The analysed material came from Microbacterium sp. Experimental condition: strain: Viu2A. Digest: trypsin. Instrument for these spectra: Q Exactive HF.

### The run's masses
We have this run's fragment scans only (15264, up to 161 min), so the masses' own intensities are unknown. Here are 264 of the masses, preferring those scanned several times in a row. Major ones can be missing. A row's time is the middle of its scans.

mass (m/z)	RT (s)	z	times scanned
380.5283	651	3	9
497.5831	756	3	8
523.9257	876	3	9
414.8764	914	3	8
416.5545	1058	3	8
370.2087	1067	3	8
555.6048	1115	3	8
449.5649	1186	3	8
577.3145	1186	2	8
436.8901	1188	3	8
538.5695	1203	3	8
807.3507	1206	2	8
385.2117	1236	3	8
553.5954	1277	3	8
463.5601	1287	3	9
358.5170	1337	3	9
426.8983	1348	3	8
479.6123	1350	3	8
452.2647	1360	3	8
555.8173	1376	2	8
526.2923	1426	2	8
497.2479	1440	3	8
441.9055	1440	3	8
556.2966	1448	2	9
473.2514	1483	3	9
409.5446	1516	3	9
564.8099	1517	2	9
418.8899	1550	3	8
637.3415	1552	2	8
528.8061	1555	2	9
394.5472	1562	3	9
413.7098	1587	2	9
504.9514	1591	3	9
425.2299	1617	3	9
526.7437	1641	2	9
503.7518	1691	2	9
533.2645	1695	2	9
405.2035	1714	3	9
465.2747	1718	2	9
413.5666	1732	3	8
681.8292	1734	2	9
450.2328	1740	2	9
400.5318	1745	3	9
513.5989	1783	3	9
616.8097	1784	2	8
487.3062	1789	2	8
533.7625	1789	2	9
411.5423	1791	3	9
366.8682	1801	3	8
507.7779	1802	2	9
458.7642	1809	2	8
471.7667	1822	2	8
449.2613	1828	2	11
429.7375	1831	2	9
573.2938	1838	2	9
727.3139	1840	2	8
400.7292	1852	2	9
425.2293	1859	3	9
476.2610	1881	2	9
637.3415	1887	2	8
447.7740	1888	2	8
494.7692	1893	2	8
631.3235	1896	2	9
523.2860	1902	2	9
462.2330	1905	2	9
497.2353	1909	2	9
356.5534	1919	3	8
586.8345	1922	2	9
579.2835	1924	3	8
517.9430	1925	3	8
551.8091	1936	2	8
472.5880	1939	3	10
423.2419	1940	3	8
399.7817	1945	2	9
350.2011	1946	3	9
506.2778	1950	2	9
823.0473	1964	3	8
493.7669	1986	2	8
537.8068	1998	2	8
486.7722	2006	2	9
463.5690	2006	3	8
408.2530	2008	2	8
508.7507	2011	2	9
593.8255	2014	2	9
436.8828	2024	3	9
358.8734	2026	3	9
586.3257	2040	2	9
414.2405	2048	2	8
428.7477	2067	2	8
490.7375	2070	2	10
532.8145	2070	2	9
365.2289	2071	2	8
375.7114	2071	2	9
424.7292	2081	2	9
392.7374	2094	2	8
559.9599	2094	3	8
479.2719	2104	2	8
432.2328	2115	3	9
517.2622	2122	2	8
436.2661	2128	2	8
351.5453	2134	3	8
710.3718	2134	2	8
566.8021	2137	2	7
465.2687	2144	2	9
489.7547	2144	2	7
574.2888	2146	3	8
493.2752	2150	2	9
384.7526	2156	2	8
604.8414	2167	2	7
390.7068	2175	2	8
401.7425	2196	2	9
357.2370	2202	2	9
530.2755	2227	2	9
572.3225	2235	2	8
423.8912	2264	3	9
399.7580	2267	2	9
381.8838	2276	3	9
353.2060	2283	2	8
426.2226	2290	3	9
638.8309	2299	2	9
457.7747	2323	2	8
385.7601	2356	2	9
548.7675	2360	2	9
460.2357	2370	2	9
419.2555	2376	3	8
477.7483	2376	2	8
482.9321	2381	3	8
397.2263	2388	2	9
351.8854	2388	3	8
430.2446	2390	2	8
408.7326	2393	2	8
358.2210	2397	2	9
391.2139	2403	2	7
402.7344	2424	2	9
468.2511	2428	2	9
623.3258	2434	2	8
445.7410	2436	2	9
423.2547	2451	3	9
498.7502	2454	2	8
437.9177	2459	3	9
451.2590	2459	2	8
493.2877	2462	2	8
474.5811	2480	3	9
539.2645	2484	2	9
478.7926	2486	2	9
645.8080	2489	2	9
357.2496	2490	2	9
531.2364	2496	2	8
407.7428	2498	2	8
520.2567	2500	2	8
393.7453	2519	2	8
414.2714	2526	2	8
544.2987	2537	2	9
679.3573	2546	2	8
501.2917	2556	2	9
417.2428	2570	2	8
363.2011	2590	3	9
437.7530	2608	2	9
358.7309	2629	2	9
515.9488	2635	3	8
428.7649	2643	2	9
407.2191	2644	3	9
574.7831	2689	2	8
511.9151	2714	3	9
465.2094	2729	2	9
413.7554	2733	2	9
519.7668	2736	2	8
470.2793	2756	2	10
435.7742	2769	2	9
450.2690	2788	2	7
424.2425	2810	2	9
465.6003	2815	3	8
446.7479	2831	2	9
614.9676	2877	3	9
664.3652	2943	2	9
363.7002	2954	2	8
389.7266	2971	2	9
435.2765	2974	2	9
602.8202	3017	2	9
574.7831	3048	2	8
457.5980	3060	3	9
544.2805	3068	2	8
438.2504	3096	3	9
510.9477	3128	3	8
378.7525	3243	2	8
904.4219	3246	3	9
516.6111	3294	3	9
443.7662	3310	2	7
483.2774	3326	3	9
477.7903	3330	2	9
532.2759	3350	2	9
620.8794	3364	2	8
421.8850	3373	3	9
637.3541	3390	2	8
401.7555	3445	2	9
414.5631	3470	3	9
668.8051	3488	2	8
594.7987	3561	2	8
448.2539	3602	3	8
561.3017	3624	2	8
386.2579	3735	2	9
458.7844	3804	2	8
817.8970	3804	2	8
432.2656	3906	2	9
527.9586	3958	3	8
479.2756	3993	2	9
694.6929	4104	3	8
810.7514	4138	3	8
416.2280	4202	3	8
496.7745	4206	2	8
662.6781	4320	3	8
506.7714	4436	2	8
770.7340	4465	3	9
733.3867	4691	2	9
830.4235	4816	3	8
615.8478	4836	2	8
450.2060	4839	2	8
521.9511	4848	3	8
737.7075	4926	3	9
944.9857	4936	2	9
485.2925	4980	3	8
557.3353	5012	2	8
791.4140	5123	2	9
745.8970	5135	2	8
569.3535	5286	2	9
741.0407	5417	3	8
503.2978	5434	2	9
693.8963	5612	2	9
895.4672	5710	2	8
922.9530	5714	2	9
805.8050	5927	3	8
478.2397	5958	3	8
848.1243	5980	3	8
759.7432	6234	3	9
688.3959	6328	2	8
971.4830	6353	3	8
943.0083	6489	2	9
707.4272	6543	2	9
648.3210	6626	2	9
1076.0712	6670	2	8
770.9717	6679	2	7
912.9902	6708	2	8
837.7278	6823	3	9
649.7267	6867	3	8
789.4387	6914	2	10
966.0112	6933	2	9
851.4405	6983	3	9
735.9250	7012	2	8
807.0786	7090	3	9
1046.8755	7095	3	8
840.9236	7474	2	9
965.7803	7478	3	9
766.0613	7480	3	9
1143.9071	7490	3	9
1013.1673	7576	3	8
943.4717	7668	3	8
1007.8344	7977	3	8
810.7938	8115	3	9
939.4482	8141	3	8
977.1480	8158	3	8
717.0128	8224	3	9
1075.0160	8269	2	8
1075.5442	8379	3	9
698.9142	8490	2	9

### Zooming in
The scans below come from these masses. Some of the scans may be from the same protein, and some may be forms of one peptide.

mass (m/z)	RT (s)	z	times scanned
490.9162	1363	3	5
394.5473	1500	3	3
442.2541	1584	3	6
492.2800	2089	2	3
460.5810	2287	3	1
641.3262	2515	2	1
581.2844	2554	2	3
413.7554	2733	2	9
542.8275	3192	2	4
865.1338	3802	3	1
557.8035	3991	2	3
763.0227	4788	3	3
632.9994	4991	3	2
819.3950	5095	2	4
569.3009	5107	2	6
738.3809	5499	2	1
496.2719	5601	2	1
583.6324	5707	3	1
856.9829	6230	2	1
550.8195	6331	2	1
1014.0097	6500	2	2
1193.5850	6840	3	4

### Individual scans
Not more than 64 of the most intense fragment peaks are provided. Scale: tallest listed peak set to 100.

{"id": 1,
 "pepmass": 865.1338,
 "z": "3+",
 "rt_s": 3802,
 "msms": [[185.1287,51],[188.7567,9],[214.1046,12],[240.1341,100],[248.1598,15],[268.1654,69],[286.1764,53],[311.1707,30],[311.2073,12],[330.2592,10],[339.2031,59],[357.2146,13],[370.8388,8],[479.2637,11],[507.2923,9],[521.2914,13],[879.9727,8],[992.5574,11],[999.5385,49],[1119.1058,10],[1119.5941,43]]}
Matched peaks: 248.1598 = y2, 521.2914 = y5, 992.5574 = y10, 879.9727 = y17++, 999.5385 = y20++, 1119.1058 = y23++, 185.1287 = b2, 286.1764 = b3, 357.2146 = b4, 268.1654 = b3-H2O, 339.2031 = b4-H2O, 507.2923 = b6-H2O, 240.1341 = int. APA, 311.1707 = int. APAA, 479.2637 = int. PAAPAA
Best candidate: IATAPAAPAAPEATRPDGTVTLSSVTK (90%)
From: ABC transporter ATP-binding protein (F6W70_02280, A0AAD3X309, Microbacterium maritypicum)

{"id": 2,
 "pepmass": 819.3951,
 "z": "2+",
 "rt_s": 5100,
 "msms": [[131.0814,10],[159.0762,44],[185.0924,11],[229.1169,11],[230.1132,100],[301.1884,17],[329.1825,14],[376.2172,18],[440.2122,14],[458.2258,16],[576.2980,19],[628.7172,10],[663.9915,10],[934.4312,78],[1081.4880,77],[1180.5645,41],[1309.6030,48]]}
Matched peaks: 376.2172 = y3, 576.2980 = y5, 934.4312 = y8, 1081.4880 = y9, 1180.5645 = y10, 1309.6030 = y11, 159.0762 = b2, 230.1132 = b3, 329.1825 = b4, 458.2258 = b5, 440.2122 = b5-H2O, 131.0814 = a2, 301.1884 = a4, 229.1169 = int. VE
Best candidate: SAAVEVFGWDEATQK (99%)
From: BMP family ABC transporter substrate-binding protein (NMQ05_06230, A0ACD4B9L2, Microbacterium maritypicum)

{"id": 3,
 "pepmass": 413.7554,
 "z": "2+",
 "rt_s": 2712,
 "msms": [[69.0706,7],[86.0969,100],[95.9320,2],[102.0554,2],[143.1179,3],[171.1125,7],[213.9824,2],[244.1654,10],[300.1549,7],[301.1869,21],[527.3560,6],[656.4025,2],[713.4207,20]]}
Matched peaks: 244.1654 = y2, 301.1869 = y3, 527.3560 = y5, 656.4025 = y6, 713.4207 = y7, 171.1125 = b2, 300.1549 = b3, 143.1179 = a2, 86.0969 = imm(L/I), 102.0554 = imm(E)
Best candidate: IGELIGPK (99%)
From: Polyribonucleotide nucleotidyltransferase (pnp, A0A4Y4B6L8, Microbacterium maritypicum)

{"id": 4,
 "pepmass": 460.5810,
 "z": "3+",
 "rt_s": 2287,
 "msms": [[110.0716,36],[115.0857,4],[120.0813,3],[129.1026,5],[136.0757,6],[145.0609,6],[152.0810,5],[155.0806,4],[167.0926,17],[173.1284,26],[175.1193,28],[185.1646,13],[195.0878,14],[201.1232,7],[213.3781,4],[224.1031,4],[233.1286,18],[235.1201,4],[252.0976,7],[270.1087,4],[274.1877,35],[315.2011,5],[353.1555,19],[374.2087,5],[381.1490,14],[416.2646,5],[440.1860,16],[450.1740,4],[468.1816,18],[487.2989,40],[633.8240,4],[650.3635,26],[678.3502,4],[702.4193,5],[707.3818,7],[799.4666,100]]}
Matched peaks: 175.1193 = y1, 274.1877 = y2, 702.4193 = y6, 799.4666 = y7, 633.8240 = y12++, 201.1232 = b2, 173.1284 = a2, 145.0609 = int. SG, 167.0926 = int. GH-CO, 195.0878 = int. GH, 235.1201 = int. HP, 381.1490 = int. GEGH, 110.0716 = imm(H)
Best candidate: LSGEGHPSIVEVR (99%)
From: DNA ligase (ligA1, A0A4Y4B5C3, Microbacterium maritypicum)
Likely co-fragmented peptide: DGPYAQLR, charge 2, m/z 460.23; its peaks: 270.1087 = b3, 416.2646 = y3, 487.2989 = y4, 650.3635 = y5

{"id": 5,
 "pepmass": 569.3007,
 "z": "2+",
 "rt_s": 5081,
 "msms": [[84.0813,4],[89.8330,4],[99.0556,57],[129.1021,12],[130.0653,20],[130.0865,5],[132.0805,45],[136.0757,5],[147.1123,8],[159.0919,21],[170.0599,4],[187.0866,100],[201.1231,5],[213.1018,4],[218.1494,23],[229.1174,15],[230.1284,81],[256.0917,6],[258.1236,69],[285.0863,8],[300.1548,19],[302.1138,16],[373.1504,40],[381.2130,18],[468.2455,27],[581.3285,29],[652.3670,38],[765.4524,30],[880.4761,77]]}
Matched peaks: 147.1123 = y1, 218.1494 = y2, 381.2130 = y3, 468.2455 = y4, 581.3285 = y5, 652.3670 = y6, 765.4524 = y7, 880.4761 = y8, 258.1236 = b2, 373.1504 = b3, 129.1021 = y1-H2O, 130.0865 = y1-NH3, 201.1231 = y2-NH3, 230.1284 = a2, 229.1174 = int. DL, 300.1548 = int. DLA, 302.1138 = int. WD, 84.0813 = imm(K-NH3), 136.0757 = imm(Y), 159.0919 = imm(W)
Best candidate: AWDLALSYAK (99%)
From: Ketol-acid reductoisomerase (ilvC, A0ACD4B1R5, Microbacterium maritypicum)

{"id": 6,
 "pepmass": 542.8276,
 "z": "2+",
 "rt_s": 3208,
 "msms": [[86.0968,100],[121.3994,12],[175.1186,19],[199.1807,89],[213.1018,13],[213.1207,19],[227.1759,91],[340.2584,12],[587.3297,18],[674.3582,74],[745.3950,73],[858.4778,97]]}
Matched peaks: 175.1186 = y1, 587.3297 = y6, 674.3582 = y7, 745.3950 = y8, 858.4778 = y9, 227.1759 = b2, 340.2584 = b3, 199.1807 = a2, 86.0968 = imm(L/I)
Best candidate: LLLASGANAVR (99%)
From: Arginine--tRNA ligase (argS, A0AAJ5SH36, Microbacterium maritypicum)

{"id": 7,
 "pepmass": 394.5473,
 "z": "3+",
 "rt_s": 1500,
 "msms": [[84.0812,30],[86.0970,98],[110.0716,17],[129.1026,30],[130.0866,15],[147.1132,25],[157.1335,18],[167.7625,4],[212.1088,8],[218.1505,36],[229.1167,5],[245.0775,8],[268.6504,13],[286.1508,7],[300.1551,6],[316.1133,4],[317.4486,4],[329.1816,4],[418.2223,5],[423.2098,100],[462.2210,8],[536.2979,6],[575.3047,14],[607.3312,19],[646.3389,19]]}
Matched peaks: 147.1132 = y1, 218.1505 = y2, 462.2210 = y4, 575.3047 = y5, 646.3389 = y6, 286.1508 = b2, 423.2098 = b3, 212.1088 = b3++, 536.2979 = b4, 268.6504 = b4++, 607.3312 = b5, 418.2223 = b7++, 129.1026 = y1-H2O, 130.0866 = y1-NH3, 329.1816 = y3-H2O, 229.1167 = int. ID, 245.0775 = int. DE, 300.1551 = int. AID, 316.1133 = int. DEA, 84.0812 = imm(K-NH3), 86.0970 = imm(L/I), 110.0716 = imm(H)
Best candidate: REHLAIDEAK (99%)
From: 30S ribosomal protein S2 (rpsB, A0ACD4B1K3, Microbacterium maritypicum)

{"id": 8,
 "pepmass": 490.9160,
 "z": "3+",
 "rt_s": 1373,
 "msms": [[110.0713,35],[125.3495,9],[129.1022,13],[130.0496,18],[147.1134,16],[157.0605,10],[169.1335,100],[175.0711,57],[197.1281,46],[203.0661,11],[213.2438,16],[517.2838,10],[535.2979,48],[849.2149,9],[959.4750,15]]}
Matched peaks: 147.1134 = y1, 535.2979 = y5, 959.4750 = y9, 203.0661 = b2, 129.1022 = y1-H2O, 175.0711 = a2, 169.1335 = int. PV-CO, 197.1281 = int. PV, 110.0713 = imm(H)
Best candidate: DSPVLTEGHPGPHK (90%)
From: Cysteine synthase A (cysK, A0ACD4B229, Microbacterium maritypicum)

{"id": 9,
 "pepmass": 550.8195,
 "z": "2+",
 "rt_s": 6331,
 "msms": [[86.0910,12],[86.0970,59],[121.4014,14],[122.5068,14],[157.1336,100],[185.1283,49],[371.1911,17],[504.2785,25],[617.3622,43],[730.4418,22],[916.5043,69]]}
Matched peaks: 504.2785 = y4, 617.3622 = y5, 730.4418 = y6, 916.5043 = y8, 185.1283 = b2, 371.1911 = b4, 157.1336 = a2, 86.0970 = imm(L/I)
Best candidate: ALADILESIR (90%)
From: Oligoribonuclease (orn, A0ACD4B1E9, Microbacterium maritypicum)

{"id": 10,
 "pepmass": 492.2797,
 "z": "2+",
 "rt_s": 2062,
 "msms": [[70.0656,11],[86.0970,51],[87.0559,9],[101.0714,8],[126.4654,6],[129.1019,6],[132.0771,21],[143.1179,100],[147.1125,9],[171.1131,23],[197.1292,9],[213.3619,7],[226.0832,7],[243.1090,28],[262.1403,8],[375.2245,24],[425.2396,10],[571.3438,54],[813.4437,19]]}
Matched peaks: 147.1125 = y1, 262.1403 = y2, 375.2245 = y3, 571.3438 = y5, 813.4437 = y7, 171.1131 = b2, 129.1019 = y1-H2O, 143.1179 = a2, 197.1292 = int. PV, 243.1090 = int. NQ, 425.2396 = int. PVLD, 70.0656 = imm(P), 86.0970 = imm(L/I), 87.0559 = imm(N), 101.0714 = imm(Q)
Best candidate: GINQPVLDK (99%)
From: Carbamoyl phosphate synthase small chain (carA, A0AAD3X6U0, Microbacterium maritypicum)

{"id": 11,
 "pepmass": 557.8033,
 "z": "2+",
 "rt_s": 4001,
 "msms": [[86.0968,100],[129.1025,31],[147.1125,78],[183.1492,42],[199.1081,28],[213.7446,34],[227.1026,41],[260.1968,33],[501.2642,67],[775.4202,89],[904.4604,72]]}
Matched peaks: 147.1125 = y1, 260.1968 = y2, 775.4202 = y7, 904.4604 = y8, 501.2642 = y9++, 129.1025 = y1-H2O, 183.1492 = a2, 199.1081 = int. PE-CO, 227.1026 = int. PE, 86.0968 = imm(L/I)
Best candidate: LPEGLTDELK (99%)
From: BMP family ABC transporter substrate-binding protein (NMQ05_06230, A0ACD4B9L2, Microbacterium maritypicum)

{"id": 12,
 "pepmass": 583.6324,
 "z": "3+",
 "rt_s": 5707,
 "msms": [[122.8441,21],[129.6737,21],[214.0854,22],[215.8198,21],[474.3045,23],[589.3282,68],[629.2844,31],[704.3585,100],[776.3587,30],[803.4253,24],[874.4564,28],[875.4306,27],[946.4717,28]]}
Matched peaks: 474.3045 = y4, 589.3282 = y5, 704.3585 = y6, 803.4253 = y7, 874.4564 = y8, 629.2844 = b5, 776.3587 = b6, 875.4306 = b7, 946.4717 = b8
Best candidate: DLREDFVAVDDVSLR (99%)
From: ABC transporter ATP-binding protein (PWF71_10755, A0AAJ5SHY4, Microbacterium maritypicum)

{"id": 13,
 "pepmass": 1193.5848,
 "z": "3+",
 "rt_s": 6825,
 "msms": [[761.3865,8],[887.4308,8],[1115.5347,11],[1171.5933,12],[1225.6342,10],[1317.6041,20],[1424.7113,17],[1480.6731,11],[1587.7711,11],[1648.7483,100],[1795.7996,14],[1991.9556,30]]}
Matched peaks: 887.4308 = y7, 1115.5347 = y9, 1317.6041 = y11, 1480.6731 = y12, 1648.7483 = y14, 1795.7996 = y15, 1991.9556 = y17, 1171.5933 = b12, 1424.7113 = b15, 1587.7711 = b16
Best candidate: AQAELAATASKEPGVYPVFPAYSDEVYSFVSER (90%)
From: Polyribonucleotide nucleotidyltransferase (pnp, A0A4Y4B6L8, Microbacterium maritypicum)

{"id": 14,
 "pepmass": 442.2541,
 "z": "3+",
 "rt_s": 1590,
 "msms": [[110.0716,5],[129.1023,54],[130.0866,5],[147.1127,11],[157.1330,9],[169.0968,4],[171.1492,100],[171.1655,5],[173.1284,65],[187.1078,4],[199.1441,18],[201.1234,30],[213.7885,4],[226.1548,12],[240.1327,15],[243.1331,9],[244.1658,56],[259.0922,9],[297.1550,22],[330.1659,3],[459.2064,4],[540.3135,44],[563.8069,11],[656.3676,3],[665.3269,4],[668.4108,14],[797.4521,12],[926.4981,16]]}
Matched peaks: 147.1127 = y1, 244.1658 = y2, 540.3135 = y5, 668.4108 = y6, 797.4521 = y7, 926.4981 = y8, 563.8069 = y10++, 199.1441 = b2, 129.1023 = y1-H2O, 130.0866 = y1-NH3, 226.1548 = y2-H2O, 171.1492 = a2, 169.0968 = int. PA, 173.1284 = int. SL-CO, 187.1078 = int. VS, 201.1234 = int. SL, 243.1331 = int. LE, 259.0922 = int. EE, 297.1550 = int. PAQ, 330.1659 = int. SLE, 459.2064 = int. SLEE
Best candidate: VVSLEEKPAQPK (99%)
From: Glucose-1-phosphate thymidylyltransferase RfbA (rfbA, A0ACD4B2Y3, Microbacterium maritypicum)

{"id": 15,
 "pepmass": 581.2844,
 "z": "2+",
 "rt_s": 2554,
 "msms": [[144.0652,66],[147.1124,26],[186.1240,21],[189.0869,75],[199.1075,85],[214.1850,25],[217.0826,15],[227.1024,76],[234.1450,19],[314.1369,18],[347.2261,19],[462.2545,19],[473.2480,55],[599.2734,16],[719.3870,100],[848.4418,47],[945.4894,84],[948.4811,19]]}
Matched peaks: 147.1124 = y1, 234.1450 = y2, 347.2261 = y3, 462.2545 = y4, 719.3870 = y7, 848.4418 = y8, 945.4894 = y9, 473.2480 = y9++, 217.0826 = b2, 314.1369 = b3, 189.0869 = a2, 199.1075 = int. TP, 227.1024 = int. PE
Best candidate: DTPESGIDISK (99%)
From: AAA family ATPase (MLI01_05910, A0A4Y4B258, Microbacterium maritypicum)

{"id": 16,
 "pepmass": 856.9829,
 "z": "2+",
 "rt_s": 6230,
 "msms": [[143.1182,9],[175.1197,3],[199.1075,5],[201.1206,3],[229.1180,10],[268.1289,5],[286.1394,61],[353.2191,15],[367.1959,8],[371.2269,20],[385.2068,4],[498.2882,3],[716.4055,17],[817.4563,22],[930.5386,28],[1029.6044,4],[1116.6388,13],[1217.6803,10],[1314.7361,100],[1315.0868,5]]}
Matched peaks: 175.1197 = y1, 716.4055 = y7, 817.4563 = y8, 930.5386 = y9, 1029.6044 = y10, 1116.6388 = y11, 1217.6803 = y12, 1314.7361 = y13, 229.1180 = b2, 286.1394 = b3, 268.1289 = b3-H2O, 201.1206 = a2, 199.1075 = int. PT, 371.2269 = int. VLTG, 385.2068 = int. PTSV, 498.2882 = int. PTSVL
Best candidate: LDGIPTSVLTGALTQAR (99%)
From: Polyribonucleotide nucleotidyltransferase (pnp, A0A4Y4B6L8, Microbacterium maritypicum)

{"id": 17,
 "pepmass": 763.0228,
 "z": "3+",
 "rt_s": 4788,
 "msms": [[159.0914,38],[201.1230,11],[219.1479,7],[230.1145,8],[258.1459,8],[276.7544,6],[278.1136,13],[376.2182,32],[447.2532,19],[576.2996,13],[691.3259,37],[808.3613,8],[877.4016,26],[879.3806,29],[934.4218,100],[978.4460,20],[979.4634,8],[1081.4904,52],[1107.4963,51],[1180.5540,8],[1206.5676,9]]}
Against scan 2, this peptide measures about 649.27 Da heavier. Shared peaks include that scan's y3, y5, y8, y9 and y10. Shifted by that mass: scan 2's b2 to 808.3613 (b7 here), b3 to 879.3806 (b8 here), b4 to 978.4460 (b9 here), b5 to 1107.4963 (b10 here).
Matched peaks: 376.2182 = y3, 447.2532 = y4, 576.2996 = y5, 691.3259 = y6, 877.4016 = y7, 934.4218 = y8, 1081.4904 = y9, 1180.5540 = y10, 278.1136 = b2, 808.3613 = b7, 879.3806 = b8, 978.4460 = b9, 1107.4963 = b10, 1206.5676 = b11, 258.1459 = y2-NH3, 230.1145 = int. TQ, 159.0914 = imm(W)
Best candidate: YNEDKSAAVEVFGWDEATQK (99%)
From: BMP family ABC transporter substrate-binding protein (NMQ05_06230, A0ACD4B9L2, Microbacterium maritypicum)

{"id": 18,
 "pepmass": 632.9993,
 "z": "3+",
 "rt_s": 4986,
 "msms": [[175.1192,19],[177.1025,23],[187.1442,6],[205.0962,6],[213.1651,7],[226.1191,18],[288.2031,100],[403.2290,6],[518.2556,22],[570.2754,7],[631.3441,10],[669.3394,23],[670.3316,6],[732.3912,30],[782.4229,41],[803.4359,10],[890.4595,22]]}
Matched peaks: 175.1192 = y1, 288.2031 = y2, 403.2290 = y3, 518.2556 = y4, 631.3441 = y5, 732.3912 = y6, 803.4359 = y7, 890.4595 = y8, 205.0962 = b2, 570.2754 = b5, 669.3394 = b6, 782.4229 = b7, 177.1025 = a2, 226.1191 = int. PQ
Best candidate: GFEVHVLPQSATIDDIR (99%)
From: Carbamoyl phosphate synthase small chain (carA, A0AAD3X6U0, Microbacterium maritypicum)

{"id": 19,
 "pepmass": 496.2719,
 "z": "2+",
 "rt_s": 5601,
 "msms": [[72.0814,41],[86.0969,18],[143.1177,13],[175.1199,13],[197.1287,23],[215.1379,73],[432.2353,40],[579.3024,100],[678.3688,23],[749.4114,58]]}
Matched peaks: 175.1199 = y1, 432.2353 = y3, 579.3024 = y4, 678.3688 = y5, 749.4114 = y6, 215.1379 = a2, 72.0814 = imm(V), 86.0969 = imm(L/I)
Best candidate: ELAVFAWR (99%)
From: Adenylosuccinate lyase (purB, A0ACD4BAY7, Microbacterium maritypicum)

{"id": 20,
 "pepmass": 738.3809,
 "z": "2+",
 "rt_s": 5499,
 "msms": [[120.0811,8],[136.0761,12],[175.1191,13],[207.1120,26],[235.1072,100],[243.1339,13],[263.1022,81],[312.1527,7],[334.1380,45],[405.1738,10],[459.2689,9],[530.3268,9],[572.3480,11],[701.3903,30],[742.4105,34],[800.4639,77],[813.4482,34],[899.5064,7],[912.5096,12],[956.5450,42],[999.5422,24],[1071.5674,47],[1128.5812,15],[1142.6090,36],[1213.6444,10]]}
Matched peaks: 175.1191 = y1, 459.2689 = y4, 572.3480 = y5, 701.3903 = y6, 800.4639 = y7, 956.5450 = y9, 1071.5674 = y10, 1142.6090 = y11, 1213.6444 = y12, 263.1022 = b2, 334.1380 = b3, 405.1738 = b4, 235.1072 = a2, 243.1339 = int. EI, 120.0811 = imm(F)
Best candidate: DFAADGVVEIANVR (99%)
From: Proline--tRNA ligase (proS, A0AAJ5SJN9, Microbacterium maritypicum)
Likely co-fragmented peptide: AYLESVAPDLLER, charge 2, m/z 738.39; its peaks: 530.3268 = y4, 742.4105 = y6, 912.5096 = y8, 999.5422 = y9, 1128.5812 = y10

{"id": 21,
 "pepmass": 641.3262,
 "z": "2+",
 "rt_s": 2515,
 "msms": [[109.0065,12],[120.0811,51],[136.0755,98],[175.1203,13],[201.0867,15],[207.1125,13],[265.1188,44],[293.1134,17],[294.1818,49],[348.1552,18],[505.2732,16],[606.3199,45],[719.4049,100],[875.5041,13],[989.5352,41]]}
Matched peaks: 175.1203 = y1, 505.2732 = y5, 606.3199 = y6, 719.4049 = y7, 875.5041 = y9, 989.5352 = y10, 293.1134 = b2, 265.1188 = a2, 136.0755 = imm(Y)
Best candidate: YENGVLTSAATR (99%)
From: DNA ligase (ligA1, A0A4Y4B5C3, Microbacterium maritypicum)

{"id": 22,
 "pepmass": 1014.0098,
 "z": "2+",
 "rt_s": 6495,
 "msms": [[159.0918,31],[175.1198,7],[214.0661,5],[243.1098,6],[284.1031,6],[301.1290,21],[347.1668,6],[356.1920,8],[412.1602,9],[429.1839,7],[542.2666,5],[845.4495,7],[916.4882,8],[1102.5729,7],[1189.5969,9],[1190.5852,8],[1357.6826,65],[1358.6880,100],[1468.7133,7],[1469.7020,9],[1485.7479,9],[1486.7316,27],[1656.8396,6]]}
Matched peaks: 175.1198 = y1, 347.1668 = y3, 845.4495 = y8, 916.4882 = y9, 1102.5729 = y10, 1189.5969 = y11, 1357.6826 = y13, 1485.7479 = y14, 301.1290 = b2, 429.1839 = b4, 542.2666 = b5, 1468.7133 = y14-NH3, 284.1031 = b2-NH3, 412.1602 = b4-NH3, 243.1098 = int. NAG, 356.1920 = int. NAGI, 159.0918 = imm(W), 1358.6880 = y13 13C
Best candidate: WNAGIQPASWAANSLLGDR (99%)
From: DUF5684 domain-containing protein (PWF71_09980, A0AAJ5SHP4, Microbacterium maritypicum)

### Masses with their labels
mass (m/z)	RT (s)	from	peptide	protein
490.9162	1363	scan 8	DSPVLTEGHPGPHK	cysK
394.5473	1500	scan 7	REHLAIDEAK	rpsB
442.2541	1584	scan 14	VVSLEEKPAQPK	rfbA
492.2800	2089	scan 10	GINQPVLDK	carA
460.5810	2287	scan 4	LSGEGHPSIVEVR	ligA1
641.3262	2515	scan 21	YENGVLTSAATR	ligA1
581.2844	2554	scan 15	DTPESGIDISK	AAA family ATPase (A0A4Y4B258)
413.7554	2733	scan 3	IGELIGPK	pnp
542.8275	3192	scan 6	LLLASGANAVR	argS
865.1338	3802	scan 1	IATAPAAPAAPEATRPDGTVTLSSVTK	ABC transporter ATP-binding protein (A0AAD3X309)
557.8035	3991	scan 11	LPEGLTDELK	BMP family ABC transporter substrate-binding protein (A0ACD4B9L2)
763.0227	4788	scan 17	YNEDKSAAVEVFGWDEATQK	BMP family ABC transporter substrate-binding protein (A0ACD4B9L2)
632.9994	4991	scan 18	GFEVHVLPQSATIDDIR	carA
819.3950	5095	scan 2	SAAVEVFGWDEATQK	BMP family ABC transporter substrate-binding protein (A0ACD4B9L2)
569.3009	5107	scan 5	AWDLALSYAK	ilvC
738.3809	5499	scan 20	DFAADGVVEIANVR	proS
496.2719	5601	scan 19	ELAVFAWR	purB
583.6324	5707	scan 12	DLREDFVAVDDVSLR	ABC transporter ATP-binding protein (A0AAJ5SHY4)
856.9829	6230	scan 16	LDGIPTSVLTGALTQAR	pnp
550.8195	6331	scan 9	ALADILESIR	orn
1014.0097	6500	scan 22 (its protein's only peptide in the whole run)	WNAGIQPASWAANSLLGDR	DUF5684 domain-containing protein (A0AAJ5SHP4) (rests on one peptide)
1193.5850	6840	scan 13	AQAELAATASKEPGVYPVFPAYSDEVYSFVSER	pnp

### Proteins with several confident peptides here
- Scans 2, 11 and 17: 3 peptides of BMP family ABC transporter substrate-binding protein (NMQ05_06230, A0ACD4B9L2, Microbacterium maritypicum). These scans cover residues 203-222 and 342-351 of its 373 residues.
- Scans 3, 13 and 16: 3 peptides of Polyribonucleotide nucleotidyltransferase (pnp, A0A4Y4B6L8, Microbacterium maritypicum). These scans cover residues 253-285, 556-572 and 609-616 of its 758 residues.
- Scans 4 and 21: 2 peptides of DNA ligase (ligA1, A0A4Y4B5C3, Microbacterium maritypicum). These scans cover residues 129-140 and 163-175 of its 777 residues.
- Scans 10 and 18: 2 peptides of Carbamoyl phosphate synthase small chain (carA, A0AAD3X6U0, Microbacterium maritypicum). These scans cover residues 215-231 and 294-302 of its 392 residues.